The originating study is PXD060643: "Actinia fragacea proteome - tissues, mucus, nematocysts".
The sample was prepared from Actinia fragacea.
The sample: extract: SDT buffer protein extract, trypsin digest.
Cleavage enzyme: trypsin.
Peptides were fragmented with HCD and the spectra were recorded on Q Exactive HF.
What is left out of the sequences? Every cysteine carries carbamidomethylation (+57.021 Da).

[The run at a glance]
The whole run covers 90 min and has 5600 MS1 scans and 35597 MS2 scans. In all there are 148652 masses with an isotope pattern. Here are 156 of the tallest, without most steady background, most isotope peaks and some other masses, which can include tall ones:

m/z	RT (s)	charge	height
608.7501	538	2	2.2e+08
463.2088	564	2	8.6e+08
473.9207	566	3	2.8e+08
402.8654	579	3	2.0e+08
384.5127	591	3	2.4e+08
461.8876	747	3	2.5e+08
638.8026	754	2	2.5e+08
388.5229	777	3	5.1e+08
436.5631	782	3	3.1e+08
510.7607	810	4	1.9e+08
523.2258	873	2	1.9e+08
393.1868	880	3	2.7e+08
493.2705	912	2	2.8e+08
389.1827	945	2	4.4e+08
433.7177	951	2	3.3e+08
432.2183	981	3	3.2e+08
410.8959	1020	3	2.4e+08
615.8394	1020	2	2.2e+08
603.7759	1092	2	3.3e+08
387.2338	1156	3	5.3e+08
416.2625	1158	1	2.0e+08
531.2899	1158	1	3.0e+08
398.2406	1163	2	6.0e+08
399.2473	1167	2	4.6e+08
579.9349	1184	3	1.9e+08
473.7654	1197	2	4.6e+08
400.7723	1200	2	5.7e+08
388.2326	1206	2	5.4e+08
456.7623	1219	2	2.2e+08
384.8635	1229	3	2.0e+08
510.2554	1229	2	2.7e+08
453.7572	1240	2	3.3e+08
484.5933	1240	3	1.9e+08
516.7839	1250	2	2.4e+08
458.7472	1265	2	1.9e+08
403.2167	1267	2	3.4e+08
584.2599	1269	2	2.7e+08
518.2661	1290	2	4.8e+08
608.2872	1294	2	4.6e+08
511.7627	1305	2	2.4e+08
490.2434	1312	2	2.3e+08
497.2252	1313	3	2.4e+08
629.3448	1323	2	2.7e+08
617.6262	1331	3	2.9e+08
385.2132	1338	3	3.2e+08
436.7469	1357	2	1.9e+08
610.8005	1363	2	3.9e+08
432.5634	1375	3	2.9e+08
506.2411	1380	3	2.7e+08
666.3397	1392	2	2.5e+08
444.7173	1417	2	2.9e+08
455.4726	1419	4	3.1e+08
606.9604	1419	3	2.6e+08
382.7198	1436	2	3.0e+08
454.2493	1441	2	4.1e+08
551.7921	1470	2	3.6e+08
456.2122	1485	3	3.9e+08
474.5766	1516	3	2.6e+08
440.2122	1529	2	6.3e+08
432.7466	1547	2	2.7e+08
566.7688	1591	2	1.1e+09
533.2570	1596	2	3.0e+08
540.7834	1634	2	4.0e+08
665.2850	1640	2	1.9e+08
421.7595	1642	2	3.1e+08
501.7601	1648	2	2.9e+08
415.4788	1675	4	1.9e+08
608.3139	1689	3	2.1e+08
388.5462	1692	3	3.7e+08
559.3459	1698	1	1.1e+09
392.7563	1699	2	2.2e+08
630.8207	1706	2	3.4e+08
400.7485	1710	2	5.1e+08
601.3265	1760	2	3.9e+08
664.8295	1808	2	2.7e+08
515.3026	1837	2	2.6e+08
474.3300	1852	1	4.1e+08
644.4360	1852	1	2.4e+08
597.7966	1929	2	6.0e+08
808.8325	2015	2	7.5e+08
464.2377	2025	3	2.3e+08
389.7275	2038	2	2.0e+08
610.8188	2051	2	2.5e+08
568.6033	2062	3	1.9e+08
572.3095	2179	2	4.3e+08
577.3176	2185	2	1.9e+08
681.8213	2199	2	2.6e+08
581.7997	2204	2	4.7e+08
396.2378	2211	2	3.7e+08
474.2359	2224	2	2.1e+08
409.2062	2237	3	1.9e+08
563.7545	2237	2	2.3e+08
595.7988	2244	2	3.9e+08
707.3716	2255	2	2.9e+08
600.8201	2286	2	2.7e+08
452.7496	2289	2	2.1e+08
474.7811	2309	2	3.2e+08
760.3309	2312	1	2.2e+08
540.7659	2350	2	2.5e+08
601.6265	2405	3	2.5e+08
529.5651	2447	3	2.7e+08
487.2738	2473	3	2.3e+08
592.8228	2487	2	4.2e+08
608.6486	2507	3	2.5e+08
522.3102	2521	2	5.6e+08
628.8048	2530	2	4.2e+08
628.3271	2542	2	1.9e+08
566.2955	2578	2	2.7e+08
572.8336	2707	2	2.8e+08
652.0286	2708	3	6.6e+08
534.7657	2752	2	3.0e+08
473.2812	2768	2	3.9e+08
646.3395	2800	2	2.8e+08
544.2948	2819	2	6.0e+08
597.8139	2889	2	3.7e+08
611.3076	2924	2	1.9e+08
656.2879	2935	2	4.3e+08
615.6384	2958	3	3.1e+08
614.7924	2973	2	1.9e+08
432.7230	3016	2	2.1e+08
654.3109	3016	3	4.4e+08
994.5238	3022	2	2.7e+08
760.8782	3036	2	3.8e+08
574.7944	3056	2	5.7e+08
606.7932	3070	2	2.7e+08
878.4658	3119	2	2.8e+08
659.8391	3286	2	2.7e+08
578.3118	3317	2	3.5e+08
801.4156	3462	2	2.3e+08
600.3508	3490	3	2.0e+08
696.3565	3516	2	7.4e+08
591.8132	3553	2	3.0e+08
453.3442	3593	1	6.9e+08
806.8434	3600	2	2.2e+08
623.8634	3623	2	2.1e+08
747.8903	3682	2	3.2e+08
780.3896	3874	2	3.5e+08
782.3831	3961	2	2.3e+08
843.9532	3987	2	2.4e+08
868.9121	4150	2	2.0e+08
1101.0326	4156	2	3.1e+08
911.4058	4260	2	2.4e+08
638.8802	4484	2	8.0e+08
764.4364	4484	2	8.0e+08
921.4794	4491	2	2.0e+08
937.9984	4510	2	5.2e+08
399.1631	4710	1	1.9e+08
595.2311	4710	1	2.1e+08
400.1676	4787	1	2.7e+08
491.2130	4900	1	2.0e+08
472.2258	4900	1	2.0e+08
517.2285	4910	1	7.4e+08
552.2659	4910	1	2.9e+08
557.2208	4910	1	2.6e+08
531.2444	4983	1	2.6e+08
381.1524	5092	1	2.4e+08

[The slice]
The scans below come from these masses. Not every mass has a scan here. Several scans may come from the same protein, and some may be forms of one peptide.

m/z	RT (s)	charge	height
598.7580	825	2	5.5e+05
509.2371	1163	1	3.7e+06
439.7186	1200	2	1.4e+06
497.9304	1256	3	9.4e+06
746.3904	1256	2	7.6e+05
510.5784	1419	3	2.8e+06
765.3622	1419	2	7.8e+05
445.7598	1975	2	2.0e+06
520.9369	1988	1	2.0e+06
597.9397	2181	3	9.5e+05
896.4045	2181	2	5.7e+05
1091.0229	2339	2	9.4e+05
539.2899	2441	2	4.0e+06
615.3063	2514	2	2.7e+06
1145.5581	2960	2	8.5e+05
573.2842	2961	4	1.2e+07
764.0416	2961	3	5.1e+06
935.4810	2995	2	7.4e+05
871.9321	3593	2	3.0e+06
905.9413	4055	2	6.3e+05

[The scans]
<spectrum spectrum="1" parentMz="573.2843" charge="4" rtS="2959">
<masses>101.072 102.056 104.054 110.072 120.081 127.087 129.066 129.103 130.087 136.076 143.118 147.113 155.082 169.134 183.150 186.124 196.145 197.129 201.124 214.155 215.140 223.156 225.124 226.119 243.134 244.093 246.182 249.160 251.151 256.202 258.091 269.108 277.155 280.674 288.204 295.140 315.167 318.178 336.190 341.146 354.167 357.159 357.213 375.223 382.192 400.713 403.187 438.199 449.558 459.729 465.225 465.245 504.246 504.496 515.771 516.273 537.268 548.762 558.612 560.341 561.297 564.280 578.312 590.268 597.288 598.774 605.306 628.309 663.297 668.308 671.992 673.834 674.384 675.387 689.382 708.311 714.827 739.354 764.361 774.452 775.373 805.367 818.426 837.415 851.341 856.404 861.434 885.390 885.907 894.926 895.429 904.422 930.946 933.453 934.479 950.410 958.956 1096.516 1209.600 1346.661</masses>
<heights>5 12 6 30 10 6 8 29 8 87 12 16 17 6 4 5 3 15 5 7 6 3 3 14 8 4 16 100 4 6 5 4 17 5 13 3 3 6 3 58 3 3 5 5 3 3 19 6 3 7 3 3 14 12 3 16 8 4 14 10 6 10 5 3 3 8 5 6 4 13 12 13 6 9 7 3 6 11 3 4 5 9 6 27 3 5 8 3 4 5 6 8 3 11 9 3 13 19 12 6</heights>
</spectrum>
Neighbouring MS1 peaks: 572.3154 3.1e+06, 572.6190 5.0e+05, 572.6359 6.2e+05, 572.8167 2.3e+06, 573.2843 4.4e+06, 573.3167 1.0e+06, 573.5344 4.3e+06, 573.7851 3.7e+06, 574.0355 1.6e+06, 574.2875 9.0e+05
Fragment annotation: 147.113 y1 +K | 246.182 y2 +V | 375.223 y3 +E | 560.341 y5 +GK | 280.674 y5 2+ | 689.382 y6 +E | 818.426 y7 +E | 933.453 y8 +D | 1096.516 y9 +Y | 548.762 y9 2+ | 1209.600 y10 +L | 605.306 y10 2+ | 1346.661 y11 +H | 673.834 y11 2+ | 449.558 y11 3+ | 739.354 y12 2+ +M | 837.415 y14 2+ +PV | 558.612 y14 3+ | 894.926 y15 2+ +D | 958.956 y17 2+ +GA | 671.992 y18 3+ +P | 504.246 y18 4+ | 277.155 b2 +YI | 129.103 y1-H2O | 130.087 y1-NH3 | 357.213 y3-H2O | 336.190 y6-H2O 2+ | 400.713 y7-H2O 2+ | 885.390 b16-H2O 2+ | 249.160 a2 | 101.072 internal GA-CO | 127.087 internal PG-CO | 129.066 internal GA | 155.082 internal PG | 169.134 internal PV-CO | 186.124 internal GK | 197.129 internal PV | 223.156 internal HL-CO | 226.119 internal PGA | 244.093 internal GAD | 251.151 internal HL | 269.108 internal MH | 315.167 internal EGK | 341.146 internal PGAD | 382.192 internal MHL | 438.199 internal PGADP | 465.225 internal PVMH | 537.268 internal PGADPV | 578.312 internal PVMHL | 102.056 immonium E | 104.054 immonium M | 110.072 immonium H | 136.076 immonium Y | 504.496 y18 4+ 13C | 895.429 y15 2+ 13C
Candidates:
1) YIPGADPVMHLYDEEGKEVK 99%

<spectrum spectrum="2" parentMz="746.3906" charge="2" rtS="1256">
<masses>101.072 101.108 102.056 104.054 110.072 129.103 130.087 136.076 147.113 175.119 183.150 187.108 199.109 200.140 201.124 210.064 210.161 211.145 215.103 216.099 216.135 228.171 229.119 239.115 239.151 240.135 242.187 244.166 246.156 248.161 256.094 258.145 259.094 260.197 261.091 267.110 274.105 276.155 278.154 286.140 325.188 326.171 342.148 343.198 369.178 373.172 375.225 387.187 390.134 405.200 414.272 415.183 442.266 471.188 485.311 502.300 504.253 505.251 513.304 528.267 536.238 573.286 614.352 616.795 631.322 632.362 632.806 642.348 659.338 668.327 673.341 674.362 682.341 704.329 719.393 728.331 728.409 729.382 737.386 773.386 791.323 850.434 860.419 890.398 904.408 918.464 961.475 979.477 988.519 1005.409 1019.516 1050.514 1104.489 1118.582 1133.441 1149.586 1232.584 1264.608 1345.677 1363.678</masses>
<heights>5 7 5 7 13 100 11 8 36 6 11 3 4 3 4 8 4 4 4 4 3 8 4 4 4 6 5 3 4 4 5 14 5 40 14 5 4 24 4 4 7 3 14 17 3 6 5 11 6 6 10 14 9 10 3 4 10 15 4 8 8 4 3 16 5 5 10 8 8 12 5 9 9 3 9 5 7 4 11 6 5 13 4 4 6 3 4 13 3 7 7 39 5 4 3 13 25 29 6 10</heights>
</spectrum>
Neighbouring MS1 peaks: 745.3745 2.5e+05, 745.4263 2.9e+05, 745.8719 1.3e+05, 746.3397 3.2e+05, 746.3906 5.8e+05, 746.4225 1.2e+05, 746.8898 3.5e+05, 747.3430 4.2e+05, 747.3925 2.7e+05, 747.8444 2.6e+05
Fragment annotation: 147.113 y1 +K | 260.197 y2 +I | 375.225 y3 +D | 632.362 y5 +KE | 719.393 y6 +S | 850.434 y7 +M | 979.477 y8 +E | 1050.514 y9 +A | 1149.586 y10 +V | 1264.608 y11 +D | 632.806 y11 2+ | 1363.678 y12 +V | 682.341 y12 2+ | 228.171 b2 +KV | 343.198 b3 +D | 442.266 b4 +V | 513.304 b5 +A | 642.348 b6 +E | 773.386 b7 +M | 860.419 b8 +S | 988.519 b9 +K | 1232.584 b11 +ED | 616.795 b11 2+ | 1345.677 b12 +I | 673.341 b12 2+ | 129.103 y1-H2O | 130.087 y1-NH3 | 242.187 y2-H2O | 614.352 y5-H2O | 961.475 y8-H2O | 210.161 b2-H2O | 211.145 b2-NH3 | 325.188 b3-H2O | 326.171 b3-NH3 | 101.108 a1 | 414.272 a4 | 485.311 a5 | 737.386 parent-H2O 2+ | 187.108 internal VD-CO | 201.124 internal DI-CO | 215.103 internal VD | 216.135 internal SK | 229.119 internal DI | 240.135 internal KE-H2O | 258.145 internal KE | 261.091 internal EM | 286.140 internal DVA | 373.172 internal KED | 415.183 internal DVAE | 102.056 immonium E | 104.054 immonium M
Candidates:
1) KVDVAEMSKEDIK 99%

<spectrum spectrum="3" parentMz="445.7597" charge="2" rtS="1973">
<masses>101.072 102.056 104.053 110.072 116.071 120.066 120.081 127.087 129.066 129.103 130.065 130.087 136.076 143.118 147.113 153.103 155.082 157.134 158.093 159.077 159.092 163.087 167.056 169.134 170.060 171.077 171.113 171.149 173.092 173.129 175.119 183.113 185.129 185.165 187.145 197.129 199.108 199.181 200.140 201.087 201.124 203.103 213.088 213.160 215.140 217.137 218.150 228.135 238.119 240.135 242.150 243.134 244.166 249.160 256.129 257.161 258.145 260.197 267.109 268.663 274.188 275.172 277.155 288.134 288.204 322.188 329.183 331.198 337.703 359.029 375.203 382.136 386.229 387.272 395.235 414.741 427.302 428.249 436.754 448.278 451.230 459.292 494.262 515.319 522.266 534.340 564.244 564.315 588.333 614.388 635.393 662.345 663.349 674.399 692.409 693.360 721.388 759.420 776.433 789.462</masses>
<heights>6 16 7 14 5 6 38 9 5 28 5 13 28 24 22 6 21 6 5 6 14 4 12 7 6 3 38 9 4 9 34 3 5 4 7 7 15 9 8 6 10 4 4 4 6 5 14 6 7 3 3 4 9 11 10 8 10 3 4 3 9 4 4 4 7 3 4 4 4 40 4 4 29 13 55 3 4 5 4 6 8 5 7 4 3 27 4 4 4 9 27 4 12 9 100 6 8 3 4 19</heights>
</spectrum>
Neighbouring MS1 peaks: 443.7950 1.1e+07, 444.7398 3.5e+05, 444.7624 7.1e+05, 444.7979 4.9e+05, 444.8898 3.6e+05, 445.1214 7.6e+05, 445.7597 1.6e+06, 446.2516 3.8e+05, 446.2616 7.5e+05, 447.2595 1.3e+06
Fragment annotation: 175.119 y1 +R | 274.188 y2 +V | 387.272 y3 +L | 534.340 y4 +F | 635.393 y5 +T | 692.409 y6 +G | 789.462 y7 +P | 395.235 y7 2+ | 199.108 b2 +TP | 256.129 b3 +G | 158.093 y1-NH3 | 257.161 y2-NH3 | 674.399 y6-H2O | 337.703 y6-H2O 2+ | 386.229 y7-H2O 2+ | 238.119 b3-H2O | 171.113 a2 | 228.135 a3 | 436.754 parent-H2O 2+ | 127.087 internal PG-CO | 155.082 internal PG | 159.077 internal GT | 185.165 internal LV-CO | 213.160 internal LV | 120.081 immonium F
Candidates:
1) TPGTFLVR 99%

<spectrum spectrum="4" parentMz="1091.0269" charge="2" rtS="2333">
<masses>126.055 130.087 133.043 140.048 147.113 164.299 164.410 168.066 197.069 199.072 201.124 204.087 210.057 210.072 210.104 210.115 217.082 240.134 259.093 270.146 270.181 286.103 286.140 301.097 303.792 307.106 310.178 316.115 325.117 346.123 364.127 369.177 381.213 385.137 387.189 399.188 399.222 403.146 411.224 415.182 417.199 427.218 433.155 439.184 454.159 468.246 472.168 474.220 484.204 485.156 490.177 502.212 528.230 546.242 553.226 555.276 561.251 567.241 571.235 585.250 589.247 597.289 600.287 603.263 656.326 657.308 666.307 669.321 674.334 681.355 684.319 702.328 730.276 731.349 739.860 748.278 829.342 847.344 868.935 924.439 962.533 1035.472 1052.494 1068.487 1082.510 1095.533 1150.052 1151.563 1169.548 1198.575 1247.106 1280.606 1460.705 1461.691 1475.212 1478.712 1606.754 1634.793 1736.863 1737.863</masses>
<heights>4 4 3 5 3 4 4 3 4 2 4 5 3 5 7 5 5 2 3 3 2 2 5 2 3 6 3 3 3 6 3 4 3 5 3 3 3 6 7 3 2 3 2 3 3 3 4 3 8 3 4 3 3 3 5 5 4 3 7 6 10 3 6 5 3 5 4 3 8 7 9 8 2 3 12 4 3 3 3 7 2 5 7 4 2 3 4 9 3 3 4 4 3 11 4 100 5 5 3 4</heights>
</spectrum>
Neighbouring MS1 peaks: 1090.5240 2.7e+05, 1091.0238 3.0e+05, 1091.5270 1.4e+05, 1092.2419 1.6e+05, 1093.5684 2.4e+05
Fragment annotation: none made
Candidates: unknown

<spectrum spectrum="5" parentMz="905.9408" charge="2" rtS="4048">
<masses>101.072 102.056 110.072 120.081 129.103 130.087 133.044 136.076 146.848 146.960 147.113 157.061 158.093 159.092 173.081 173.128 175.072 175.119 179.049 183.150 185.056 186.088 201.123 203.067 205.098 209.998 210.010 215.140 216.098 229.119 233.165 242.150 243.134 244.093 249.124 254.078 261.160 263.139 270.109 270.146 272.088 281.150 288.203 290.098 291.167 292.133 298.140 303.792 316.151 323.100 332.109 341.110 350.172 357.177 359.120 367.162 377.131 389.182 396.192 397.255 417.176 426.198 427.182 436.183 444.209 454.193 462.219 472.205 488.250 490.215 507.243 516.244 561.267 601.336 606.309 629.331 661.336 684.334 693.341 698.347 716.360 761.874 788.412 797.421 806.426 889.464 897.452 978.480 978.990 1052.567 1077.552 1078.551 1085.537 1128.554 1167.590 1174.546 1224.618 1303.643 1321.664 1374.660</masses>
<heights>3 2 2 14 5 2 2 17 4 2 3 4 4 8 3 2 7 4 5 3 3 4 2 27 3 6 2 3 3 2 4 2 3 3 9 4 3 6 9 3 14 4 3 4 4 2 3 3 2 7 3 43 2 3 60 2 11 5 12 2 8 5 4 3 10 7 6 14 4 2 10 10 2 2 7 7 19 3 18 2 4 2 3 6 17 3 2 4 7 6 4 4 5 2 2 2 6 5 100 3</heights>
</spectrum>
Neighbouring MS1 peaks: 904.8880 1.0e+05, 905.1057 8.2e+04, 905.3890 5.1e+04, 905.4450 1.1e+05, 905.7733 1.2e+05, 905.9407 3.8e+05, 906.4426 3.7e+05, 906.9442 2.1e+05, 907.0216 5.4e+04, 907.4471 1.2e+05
Fragment annotation: 147.113 y1 +K | 291.167 y3 +SG | 507.243 y5 +SE | 606.309 y6 +V | 693.341 y7 +S | 806.426 y8 +L | 1052.567 y10 +FV | 1167.590 y11 +D | 1224.618 y12 +G | 1321.664 y13 +P | 661.336 y13 2+ | 203.067 b2 +DS | 290.098 b3 +S | 377.131 b4 +S | 490.215 b5 +I | 129.103 y1-H2O | 130.087 y1-NH3 | 788.412 y8-H2O | 1303.643 y13-H2O | 185.056 b2-H2O | 272.088 b3-H2O | 359.120 b4-H2O | 472.205 b5-H2O | 175.072 a2 | 462.219 a5 | 173.128 internal SI-CO | 201.123 internal SI | 270.109 internal PGD | 298.140 internal VSE-H2O | 316.151 internal VSE | 417.176 internal PGDF | 516.244 internal PGDFV | 629.331 internal PGDFVL | 102.056 immonium E | 120.081 immonium F
Candidates:
1) DSSSIPGDFVLSVSESGK 99%

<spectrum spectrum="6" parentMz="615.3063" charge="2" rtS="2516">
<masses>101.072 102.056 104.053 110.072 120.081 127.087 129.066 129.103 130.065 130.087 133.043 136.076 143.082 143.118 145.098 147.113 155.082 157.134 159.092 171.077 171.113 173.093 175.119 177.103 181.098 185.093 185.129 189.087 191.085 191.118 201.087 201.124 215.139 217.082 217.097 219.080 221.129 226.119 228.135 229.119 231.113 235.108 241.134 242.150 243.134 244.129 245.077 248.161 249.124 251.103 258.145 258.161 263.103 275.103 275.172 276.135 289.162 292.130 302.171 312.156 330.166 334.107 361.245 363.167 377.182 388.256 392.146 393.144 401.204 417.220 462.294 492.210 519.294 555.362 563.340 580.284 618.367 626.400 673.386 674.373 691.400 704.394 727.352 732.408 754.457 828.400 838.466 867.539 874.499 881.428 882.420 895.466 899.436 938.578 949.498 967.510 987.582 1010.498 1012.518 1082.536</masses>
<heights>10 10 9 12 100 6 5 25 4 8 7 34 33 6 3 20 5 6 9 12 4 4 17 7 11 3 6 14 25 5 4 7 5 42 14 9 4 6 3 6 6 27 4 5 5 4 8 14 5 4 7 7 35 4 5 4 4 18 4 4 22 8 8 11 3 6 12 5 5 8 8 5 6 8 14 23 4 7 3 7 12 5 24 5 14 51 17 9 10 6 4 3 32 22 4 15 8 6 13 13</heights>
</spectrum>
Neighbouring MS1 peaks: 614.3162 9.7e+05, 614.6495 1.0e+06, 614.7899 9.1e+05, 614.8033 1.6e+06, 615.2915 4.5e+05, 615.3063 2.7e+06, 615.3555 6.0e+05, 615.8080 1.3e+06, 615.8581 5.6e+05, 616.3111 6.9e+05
Fragment annotation: 175.119 y1 +R | 289.162 y2 +N | 417.220 y3 +Q | 580.284 y4 +Y | 727.352 y5 +F | 828.400 y6 +T | 899.436 y7 +A | 1012.518 y8 +L | 217.082 b2 +TD | 330.166 b3 +L | 401.204 b4 +A | 881.428 y7-H2O | 312.156 b3-H2O | 189.087 a2 | 302.171 a3 | 101.072 immonium Q | 120.081 immonium F | 136.076 immonium Y
Candidates:
1) TDLATFYQNR picked at isotope +1 99%

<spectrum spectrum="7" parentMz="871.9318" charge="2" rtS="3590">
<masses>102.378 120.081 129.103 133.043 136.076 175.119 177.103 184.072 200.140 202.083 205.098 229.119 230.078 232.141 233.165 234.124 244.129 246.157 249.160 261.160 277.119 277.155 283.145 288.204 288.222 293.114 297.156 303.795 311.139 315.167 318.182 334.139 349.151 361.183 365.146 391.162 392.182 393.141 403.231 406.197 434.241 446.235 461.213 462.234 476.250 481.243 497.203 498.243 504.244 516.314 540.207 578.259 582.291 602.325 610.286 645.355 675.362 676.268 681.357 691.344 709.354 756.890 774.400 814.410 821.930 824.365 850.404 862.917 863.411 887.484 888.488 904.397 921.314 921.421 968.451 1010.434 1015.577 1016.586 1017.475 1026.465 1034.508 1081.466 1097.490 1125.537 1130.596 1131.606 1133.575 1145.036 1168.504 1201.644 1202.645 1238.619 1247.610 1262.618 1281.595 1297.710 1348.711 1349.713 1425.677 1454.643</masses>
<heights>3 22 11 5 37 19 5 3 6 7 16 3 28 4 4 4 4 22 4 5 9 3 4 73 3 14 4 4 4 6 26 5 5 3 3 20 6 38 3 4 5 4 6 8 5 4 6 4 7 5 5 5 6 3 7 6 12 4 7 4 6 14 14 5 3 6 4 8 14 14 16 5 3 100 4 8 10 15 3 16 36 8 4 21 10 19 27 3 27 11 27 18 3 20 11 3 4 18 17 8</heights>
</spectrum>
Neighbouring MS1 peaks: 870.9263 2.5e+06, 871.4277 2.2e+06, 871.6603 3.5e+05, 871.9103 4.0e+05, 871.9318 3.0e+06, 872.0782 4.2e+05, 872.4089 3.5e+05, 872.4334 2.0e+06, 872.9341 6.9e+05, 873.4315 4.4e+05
Fragment annotation: 175.119 y1 +R | 232.141 y2 +G | 602.325 y5 +QEI | 863.411 y7 +CT | 1026.465 y8 +Y | 1125.537 y9 +V | 1238.619 y10 +I | 277.119 b2 +FE | 391.162 b3 +N | 504.244 b4 +I | 476.250 a4 | 862.917 parent-NH3 2+ | 120.081 immonium F | 133.043 immonium C(cam) | 136.076 immonium Y
Candidates:
1) FENIIVYCTQEIGR picked at isotope +1 90%

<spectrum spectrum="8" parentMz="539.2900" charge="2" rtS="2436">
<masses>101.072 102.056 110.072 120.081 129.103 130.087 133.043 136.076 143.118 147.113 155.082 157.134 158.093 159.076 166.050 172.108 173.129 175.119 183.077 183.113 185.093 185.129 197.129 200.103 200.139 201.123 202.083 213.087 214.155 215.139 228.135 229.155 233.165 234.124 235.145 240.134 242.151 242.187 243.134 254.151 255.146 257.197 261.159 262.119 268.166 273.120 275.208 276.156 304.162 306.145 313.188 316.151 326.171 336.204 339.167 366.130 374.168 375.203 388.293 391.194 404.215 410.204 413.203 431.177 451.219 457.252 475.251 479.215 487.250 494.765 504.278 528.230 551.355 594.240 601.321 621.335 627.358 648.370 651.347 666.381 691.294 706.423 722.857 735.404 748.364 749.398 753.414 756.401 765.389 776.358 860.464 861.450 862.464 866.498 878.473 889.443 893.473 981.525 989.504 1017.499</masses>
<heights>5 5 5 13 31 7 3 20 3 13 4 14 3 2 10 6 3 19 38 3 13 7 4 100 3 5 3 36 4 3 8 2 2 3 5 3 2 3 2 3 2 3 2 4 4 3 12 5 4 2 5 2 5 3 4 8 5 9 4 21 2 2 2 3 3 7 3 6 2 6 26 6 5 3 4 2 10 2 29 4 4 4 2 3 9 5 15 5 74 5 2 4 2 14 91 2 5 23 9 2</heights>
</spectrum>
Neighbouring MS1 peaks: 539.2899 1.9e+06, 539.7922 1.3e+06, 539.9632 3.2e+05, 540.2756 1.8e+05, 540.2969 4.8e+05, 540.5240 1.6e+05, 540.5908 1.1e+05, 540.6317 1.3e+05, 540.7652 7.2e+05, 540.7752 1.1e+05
Fragment annotation: 175.119 y1 +R | 304.162 y2 +E | 391.194 y3 +S | 504.278 y4 +L | 651.347 y5 +F | 765.389 y6 +N | 878.473 y7 +I | 200.103 b2 +AQ | 313.188 b3 +I | 158.093 y1-NH3 | 374.168 y3-NH3 | 487.250 y4-NH3 | 748.364 y6-NH3 | 860.464 y7-H2O | 861.450 y7-NH3 | 989.504 y8-NH3 | 494.765 y8-H2O 2+ | 183.077 b2-NH3 | 410.204 b4-NH3 | 756.401 b7-H2O | 172.108 a2 | 173.129 internal LS-CO | 183.113 internal LS-H2O | 200.139 internal IN-CO | 201.123 internal LS | 214.155 internal QI-CO | 228.135 internal IN | 233.165 internal FL-CO | 234.124 internal NF-CO | 242.151 internal QI | 261.159 internal FL | 262.119 internal NF | 375.203 internal INF | 101.072 immonium Q | 102.056 immonium E | 120.081 immonium F
Candidates:
1) AQINFLSER 99%

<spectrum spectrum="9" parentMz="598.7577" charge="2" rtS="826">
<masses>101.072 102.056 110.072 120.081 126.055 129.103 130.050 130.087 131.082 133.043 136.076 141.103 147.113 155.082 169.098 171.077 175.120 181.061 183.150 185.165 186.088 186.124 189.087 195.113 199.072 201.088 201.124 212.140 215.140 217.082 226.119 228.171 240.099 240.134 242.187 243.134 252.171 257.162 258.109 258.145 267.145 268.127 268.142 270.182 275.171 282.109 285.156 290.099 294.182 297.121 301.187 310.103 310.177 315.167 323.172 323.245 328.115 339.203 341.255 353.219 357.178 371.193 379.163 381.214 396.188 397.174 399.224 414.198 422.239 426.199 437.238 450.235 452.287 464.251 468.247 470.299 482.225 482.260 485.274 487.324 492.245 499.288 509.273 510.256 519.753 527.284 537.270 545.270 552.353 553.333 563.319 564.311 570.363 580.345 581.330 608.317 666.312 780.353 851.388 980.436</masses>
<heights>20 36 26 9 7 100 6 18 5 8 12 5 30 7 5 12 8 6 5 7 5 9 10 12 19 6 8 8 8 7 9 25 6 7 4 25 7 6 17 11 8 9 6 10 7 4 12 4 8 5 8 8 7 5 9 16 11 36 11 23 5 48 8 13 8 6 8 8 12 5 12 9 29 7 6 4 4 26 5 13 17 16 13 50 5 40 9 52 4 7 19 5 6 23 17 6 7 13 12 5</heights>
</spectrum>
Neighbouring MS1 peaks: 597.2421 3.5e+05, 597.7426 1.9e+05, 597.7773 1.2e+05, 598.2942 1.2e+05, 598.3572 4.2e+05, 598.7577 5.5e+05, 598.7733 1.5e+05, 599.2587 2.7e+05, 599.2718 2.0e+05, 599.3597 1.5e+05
Fragment annotation: 147.113 y1 +K | 275.171 y2 +Q | 422.239 y3 +F | 537.270 y4 +D | 666.312 y5 +E | 780.353 y6 +N | 851.388 y7 +A | 426.199 y7 2+ | 980.436 y8 +E | 217.082 b2 +ES | 129.103 y1-H2O | 130.087 y1-NH3 | 257.162 y2-H2O | 258.145 y2-NH3 | 199.072 b2-H2O | 328.115 b3-H2O | 102.056 a1 | 189.087 a2 | 101.072 immonium Q | 120.081 immonium F
Candidates:
1) ESEANEDFQK 99%

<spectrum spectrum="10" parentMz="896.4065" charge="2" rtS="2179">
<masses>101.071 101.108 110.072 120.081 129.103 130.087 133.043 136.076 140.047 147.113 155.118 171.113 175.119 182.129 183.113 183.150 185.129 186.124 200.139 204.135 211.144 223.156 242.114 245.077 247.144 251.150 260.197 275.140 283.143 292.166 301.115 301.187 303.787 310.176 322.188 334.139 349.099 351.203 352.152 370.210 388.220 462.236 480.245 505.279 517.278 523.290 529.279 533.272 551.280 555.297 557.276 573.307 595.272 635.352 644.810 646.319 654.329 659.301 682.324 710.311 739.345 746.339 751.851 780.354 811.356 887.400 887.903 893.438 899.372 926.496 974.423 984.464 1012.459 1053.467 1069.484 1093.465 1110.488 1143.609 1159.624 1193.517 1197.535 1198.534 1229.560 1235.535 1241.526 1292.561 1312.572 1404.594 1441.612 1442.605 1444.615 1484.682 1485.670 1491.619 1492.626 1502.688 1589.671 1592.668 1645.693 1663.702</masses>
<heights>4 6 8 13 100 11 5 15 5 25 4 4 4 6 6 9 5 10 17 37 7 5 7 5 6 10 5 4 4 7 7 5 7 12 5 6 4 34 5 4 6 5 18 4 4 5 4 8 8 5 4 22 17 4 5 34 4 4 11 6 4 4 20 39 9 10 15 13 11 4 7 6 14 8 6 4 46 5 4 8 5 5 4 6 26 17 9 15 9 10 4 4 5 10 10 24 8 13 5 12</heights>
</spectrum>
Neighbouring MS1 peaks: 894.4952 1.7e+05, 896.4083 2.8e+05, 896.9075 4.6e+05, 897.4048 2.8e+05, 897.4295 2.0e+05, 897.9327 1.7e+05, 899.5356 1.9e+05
Fragment annotation: 147.113 y1 +K | 204.135 y2 +G | 351.203 y3 +F | 480.245 y4 +E | 595.272 y5 +D | 780.354 y7 +GQ | 893.438 y8 +I | 1053.467 y9 +C | 1110.488 y10 +G | 1241.526 y11 +M | 1404.594 y12 +Y | 1491.619 y13 +S | 1592.668 y14 +T | 1663.702 y15 +A | 200.139 b2 +KA | 301.187 b3 +T | 388.220 b4 +S | 551.280 b5 +Y | 682.324 b6 +M | 739.345 b7 +G | 899.372 b8 +C | 1012.459 b9 +I | 1069.484 b10 +G | 1197.535 b11 +Q | 1312.572 b12 +D | 1441.612 b13 +E | 1645.693 b15 +FG | 129.103 y1-H2O | 130.087 y1-NH3 | 186.124 y2-H2O | 462.236 y4-H2O | 1093.465 y10-NH3 | 182.129 b2-H2O | 183.113 b2-NH3 | 370.210 b4-H2O | 533.272 b5-H2O | 101.108 a1 | 523.290 a5 | 654.329 a6 | 984.464 a9 | 887.400 parent-H2O 2+ | 171.113 internal IG | 245.077 internal DE | 301.115 internal GQD | 334.139 internal EFG | 349.099 internal MGC | 352.152 internal TSY | 101.071 immonium Q | 120.081 immonium F | 133.043 immonium C(cam) | 136.076 immonium Y | 887.903 parent-H2O 2+ 13C | 1198.534 b11 13C | 1442.605 b13 13C | 1492.626 y13 13C
Candidates:
1) KATSYMGCIGQDEFGK 99%

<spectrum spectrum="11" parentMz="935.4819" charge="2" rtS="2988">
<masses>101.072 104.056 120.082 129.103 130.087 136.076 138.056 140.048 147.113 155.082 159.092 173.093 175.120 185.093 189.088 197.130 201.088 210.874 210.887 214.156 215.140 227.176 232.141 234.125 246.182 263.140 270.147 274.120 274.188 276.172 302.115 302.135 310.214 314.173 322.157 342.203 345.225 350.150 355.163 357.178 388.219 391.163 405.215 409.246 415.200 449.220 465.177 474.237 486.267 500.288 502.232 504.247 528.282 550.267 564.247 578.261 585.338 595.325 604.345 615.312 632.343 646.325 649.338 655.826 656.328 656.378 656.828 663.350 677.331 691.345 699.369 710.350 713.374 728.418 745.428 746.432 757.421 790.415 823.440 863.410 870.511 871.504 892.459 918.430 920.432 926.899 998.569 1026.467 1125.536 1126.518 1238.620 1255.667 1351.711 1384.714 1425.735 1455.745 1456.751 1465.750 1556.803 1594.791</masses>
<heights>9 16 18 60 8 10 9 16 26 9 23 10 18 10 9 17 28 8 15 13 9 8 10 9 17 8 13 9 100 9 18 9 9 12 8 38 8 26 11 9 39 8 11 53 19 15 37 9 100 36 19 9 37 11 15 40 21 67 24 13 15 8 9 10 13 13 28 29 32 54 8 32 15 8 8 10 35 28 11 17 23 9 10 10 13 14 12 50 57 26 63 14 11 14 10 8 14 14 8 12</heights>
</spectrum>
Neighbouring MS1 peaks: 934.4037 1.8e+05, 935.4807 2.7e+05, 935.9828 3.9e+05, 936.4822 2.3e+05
Fragment annotation: 175.120 y1 +R | 232.141 y2 +G | 345.225 y3 +I | 863.410 y7 | 1026.467 y8 +Y | 1125.536 y9 +V | 1238.620 y10 +I | 1351.711 y11 +I | 1465.750 y12 +N | 1594.791 y13 +E | 276.172 b2 +KF | 405.215 b3 +E | 632.343 b5 +NI | 745.428 b6 +I | 502.232 b4-NH3 | 615.312 b5-NH3 | 604.345 a5 | 101.072 immonium Q | 120.082 immonium F | 136.076 immonium Y
Candidates:
1) KFENIIVYCTQEIGR 99%

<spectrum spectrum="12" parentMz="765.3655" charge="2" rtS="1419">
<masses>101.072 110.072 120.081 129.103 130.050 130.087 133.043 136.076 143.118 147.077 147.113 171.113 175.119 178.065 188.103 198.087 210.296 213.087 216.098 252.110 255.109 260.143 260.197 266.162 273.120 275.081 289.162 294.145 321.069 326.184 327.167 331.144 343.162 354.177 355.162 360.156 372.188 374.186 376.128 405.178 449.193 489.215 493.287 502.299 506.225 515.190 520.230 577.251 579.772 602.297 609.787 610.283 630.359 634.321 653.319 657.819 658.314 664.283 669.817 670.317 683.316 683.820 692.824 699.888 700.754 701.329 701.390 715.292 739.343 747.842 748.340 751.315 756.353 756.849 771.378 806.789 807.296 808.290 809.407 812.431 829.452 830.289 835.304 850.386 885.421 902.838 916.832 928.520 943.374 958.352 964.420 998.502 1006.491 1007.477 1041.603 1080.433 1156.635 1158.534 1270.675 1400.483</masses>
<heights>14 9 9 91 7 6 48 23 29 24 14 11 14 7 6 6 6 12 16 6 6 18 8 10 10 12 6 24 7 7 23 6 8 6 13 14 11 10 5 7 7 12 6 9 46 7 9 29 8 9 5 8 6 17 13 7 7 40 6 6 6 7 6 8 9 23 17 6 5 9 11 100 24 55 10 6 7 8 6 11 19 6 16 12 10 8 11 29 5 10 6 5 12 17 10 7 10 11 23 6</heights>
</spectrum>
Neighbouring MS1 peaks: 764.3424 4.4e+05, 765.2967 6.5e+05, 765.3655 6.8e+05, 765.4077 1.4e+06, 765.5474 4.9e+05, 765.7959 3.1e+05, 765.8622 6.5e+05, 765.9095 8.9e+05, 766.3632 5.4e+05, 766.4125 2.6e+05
Fragment annotation: 147.077 y1 +Q | 294.145 y2 +F | 506.225 y4 +PD | 634.321 y5 +K | 771.378 y6 +H | 885.421 y7 +N | 998.502 y8 +L | 1158.534 y9 +C | 579.772 y9 2+ | 657.819 y11 2+ +GV | 701.329 y12 2+ +S | 216.098 b2 +QS | 273.120 b3 +G | 372.188 b4 +V | 130.050 y1-NH3 | 692.824 y12-NH3 2+ | 198.087 b2-H2O | 255.109 b3-H2O | 354.177 b4-H2O | 355.162 b4-NH3 | 515.190 b5-NH3 | 1006.491 b9-H2O | 1007.477 b9-NH3 | 609.787 b11-H2O 2+ | 610.283 b11-NH3 2+ | 683.316 b12-H2O 2+ | 683.820 b12-NH3 2+ | 101.072 a1 | 188.103 a2 | 756.353 parent-H2O 2+ | 756.849 parent-NH3 2+ | 360.156 internal PDF | 493.287 internal LNHK | 110.072 immonium H | 120.081 immonium F | 133.043 immonium C(cam)
Candidates:
1) QSGVCLNHKPDFQ 99%

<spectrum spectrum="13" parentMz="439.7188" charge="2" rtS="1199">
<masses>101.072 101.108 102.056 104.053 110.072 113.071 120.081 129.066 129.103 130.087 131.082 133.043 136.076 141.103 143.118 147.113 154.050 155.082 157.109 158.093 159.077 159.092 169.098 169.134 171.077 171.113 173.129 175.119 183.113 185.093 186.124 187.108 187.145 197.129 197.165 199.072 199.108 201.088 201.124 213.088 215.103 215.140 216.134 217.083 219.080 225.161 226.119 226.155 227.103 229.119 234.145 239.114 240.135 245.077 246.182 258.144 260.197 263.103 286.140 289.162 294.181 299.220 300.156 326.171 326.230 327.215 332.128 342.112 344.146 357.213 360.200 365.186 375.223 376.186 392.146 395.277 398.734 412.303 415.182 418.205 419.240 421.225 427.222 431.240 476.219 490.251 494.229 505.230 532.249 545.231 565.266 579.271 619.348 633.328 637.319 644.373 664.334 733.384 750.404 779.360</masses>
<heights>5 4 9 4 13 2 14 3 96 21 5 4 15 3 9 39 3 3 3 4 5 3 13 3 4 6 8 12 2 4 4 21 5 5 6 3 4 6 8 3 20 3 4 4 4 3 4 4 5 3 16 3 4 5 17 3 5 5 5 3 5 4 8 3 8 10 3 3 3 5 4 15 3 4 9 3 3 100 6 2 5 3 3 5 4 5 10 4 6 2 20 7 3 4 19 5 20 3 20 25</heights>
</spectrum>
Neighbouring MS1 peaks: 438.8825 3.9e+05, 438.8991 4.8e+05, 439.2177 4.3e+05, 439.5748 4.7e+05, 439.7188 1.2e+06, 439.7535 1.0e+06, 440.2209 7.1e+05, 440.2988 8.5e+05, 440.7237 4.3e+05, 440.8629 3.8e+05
Fragment annotation: 147.113 y1 +K | 234.145 y2 +S | 365.186 y3 +M | 494.229 y4 +E | 565.266 y5 +A | 664.334 y6 +V | 779.360 y7 +D | 215.103 b2 +VD | 129.103 y1-H2O | 130.087 y1-NH3 | 216.134 y2-H2O | 476.219 y4-H2O | 187.108 a2 | 286.140 internal DVA | 300.156 internal VAE | 332.128 internal AEM | 415.182 internal DVAE | 101.108 immonium K | 102.056 immonium E | 104.053 immonium M
Candidates:
1) VDVAEMSK 99%
Further peaks fit a co-eluting peptide: KLFDEVK, 2+, precursor 439.75. Ions: 246.182 y2 | 375.223 y3 | 490.251 y4 | 633.328 b5 | 637.319 y5 | 750.404 y6

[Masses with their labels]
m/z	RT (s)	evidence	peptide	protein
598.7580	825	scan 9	ESEANEDFQK	Mitochondrial import receptor subunit TOM70-like (A0A6P8HRE5)
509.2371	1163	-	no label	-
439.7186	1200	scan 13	VDVAEMSK	Glutamic acid-rich protein-like (A0A6P8J654)
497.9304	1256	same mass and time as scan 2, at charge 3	KVDVAEMSKEDIK	Glutamic acid-rich protein-like (A0A6P8J654)
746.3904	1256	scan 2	KVDVAEMSKEDIK	Glutamic acid-rich protein-like (A0A6P8J654)
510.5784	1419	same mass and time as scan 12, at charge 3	QSGVCLNHKPDFQ	Adenosine kinase (A0A6P8IBL1)
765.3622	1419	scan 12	QSGVCLNHKPDFQ	Adenosine kinase (A0A6P8IBL1)
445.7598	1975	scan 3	TPGTFLVR	Crk-like protein isoform X1 (A0A6P8J5J2)
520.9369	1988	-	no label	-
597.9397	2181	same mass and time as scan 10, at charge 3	KATSYMGCIGQDEFGK	Adenosine kinase (A0A6P8IBL1)
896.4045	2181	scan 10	KATSYMGCIGQDEFGK	Adenosine kinase (A0A6P8IBL1)
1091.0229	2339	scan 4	no label	-
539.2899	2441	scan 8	AQINFLSER	Mitochondrial import receptor subunit TOM70-like (A0A6P8HRE5)
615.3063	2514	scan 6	TDLATFYQNR picked at isotope +1	Mitochondrial import receptor subunit TOM70-like (A0A6P8HRE5)
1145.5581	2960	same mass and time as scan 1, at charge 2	YIPGADPVMHLYDEEGKEVK	Glutamic acid-rich protein-like (A0A6P8J654)
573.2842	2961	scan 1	YIPGADPVMHLYDEEGKEVK	Glutamic acid-rich protein-like (A0A6P8J654)
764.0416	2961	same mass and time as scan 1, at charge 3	YIPGADPVMHLYDEEGKEVK	Glutamic acid-rich protein-like (A0A6P8J654)
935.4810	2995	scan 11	KFENIIVYCTQEIGR	Mitochondrial import receptor subunit TOM70-like (A0A6P8HRE5)
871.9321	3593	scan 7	FENIIVYCTQEIGR picked at isotope +1	Mitochondrial import receptor subunit TOM70-like (A0A6P8HRE5)
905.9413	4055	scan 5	DSSSIPGDFVLSVSESGK	Crk-like protein isoform X1 (A0A6P8J5J2)

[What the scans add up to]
- Scans 1, 2 and 13: 3 peptides of Glutamic acid-rich protein-like (LOC116308865, A0A6P8J654, Actinia tenebrosa). These scans cover residues 56-88 of its 157 residues.
- Scans 3 and 5: 2 peptides of Crk-like protein isoform X1 (LOC116308624, A0A6P8J5J2, Actinia tenebrosa). These scans cover residues 28-53 of its 265 residues.
- Scans 6, 7, 8, 9 and 11: 5 peptides of Mitochondrial import receptor subunit TOM70-like (LOC116292097, A0A6P8HRE5, Actinia tenebrosa). These scans cover residues 111-120, 258-272, 335-344 and 360-368 of its 562 residues.
- Scans 10 and 12: 2 peptides of Adenosine kinase (LOC116298541, A0A6P8IBL1, Actinia tenebrosa). These scans cover residues 89-104 and 339-351 of its 351 residues.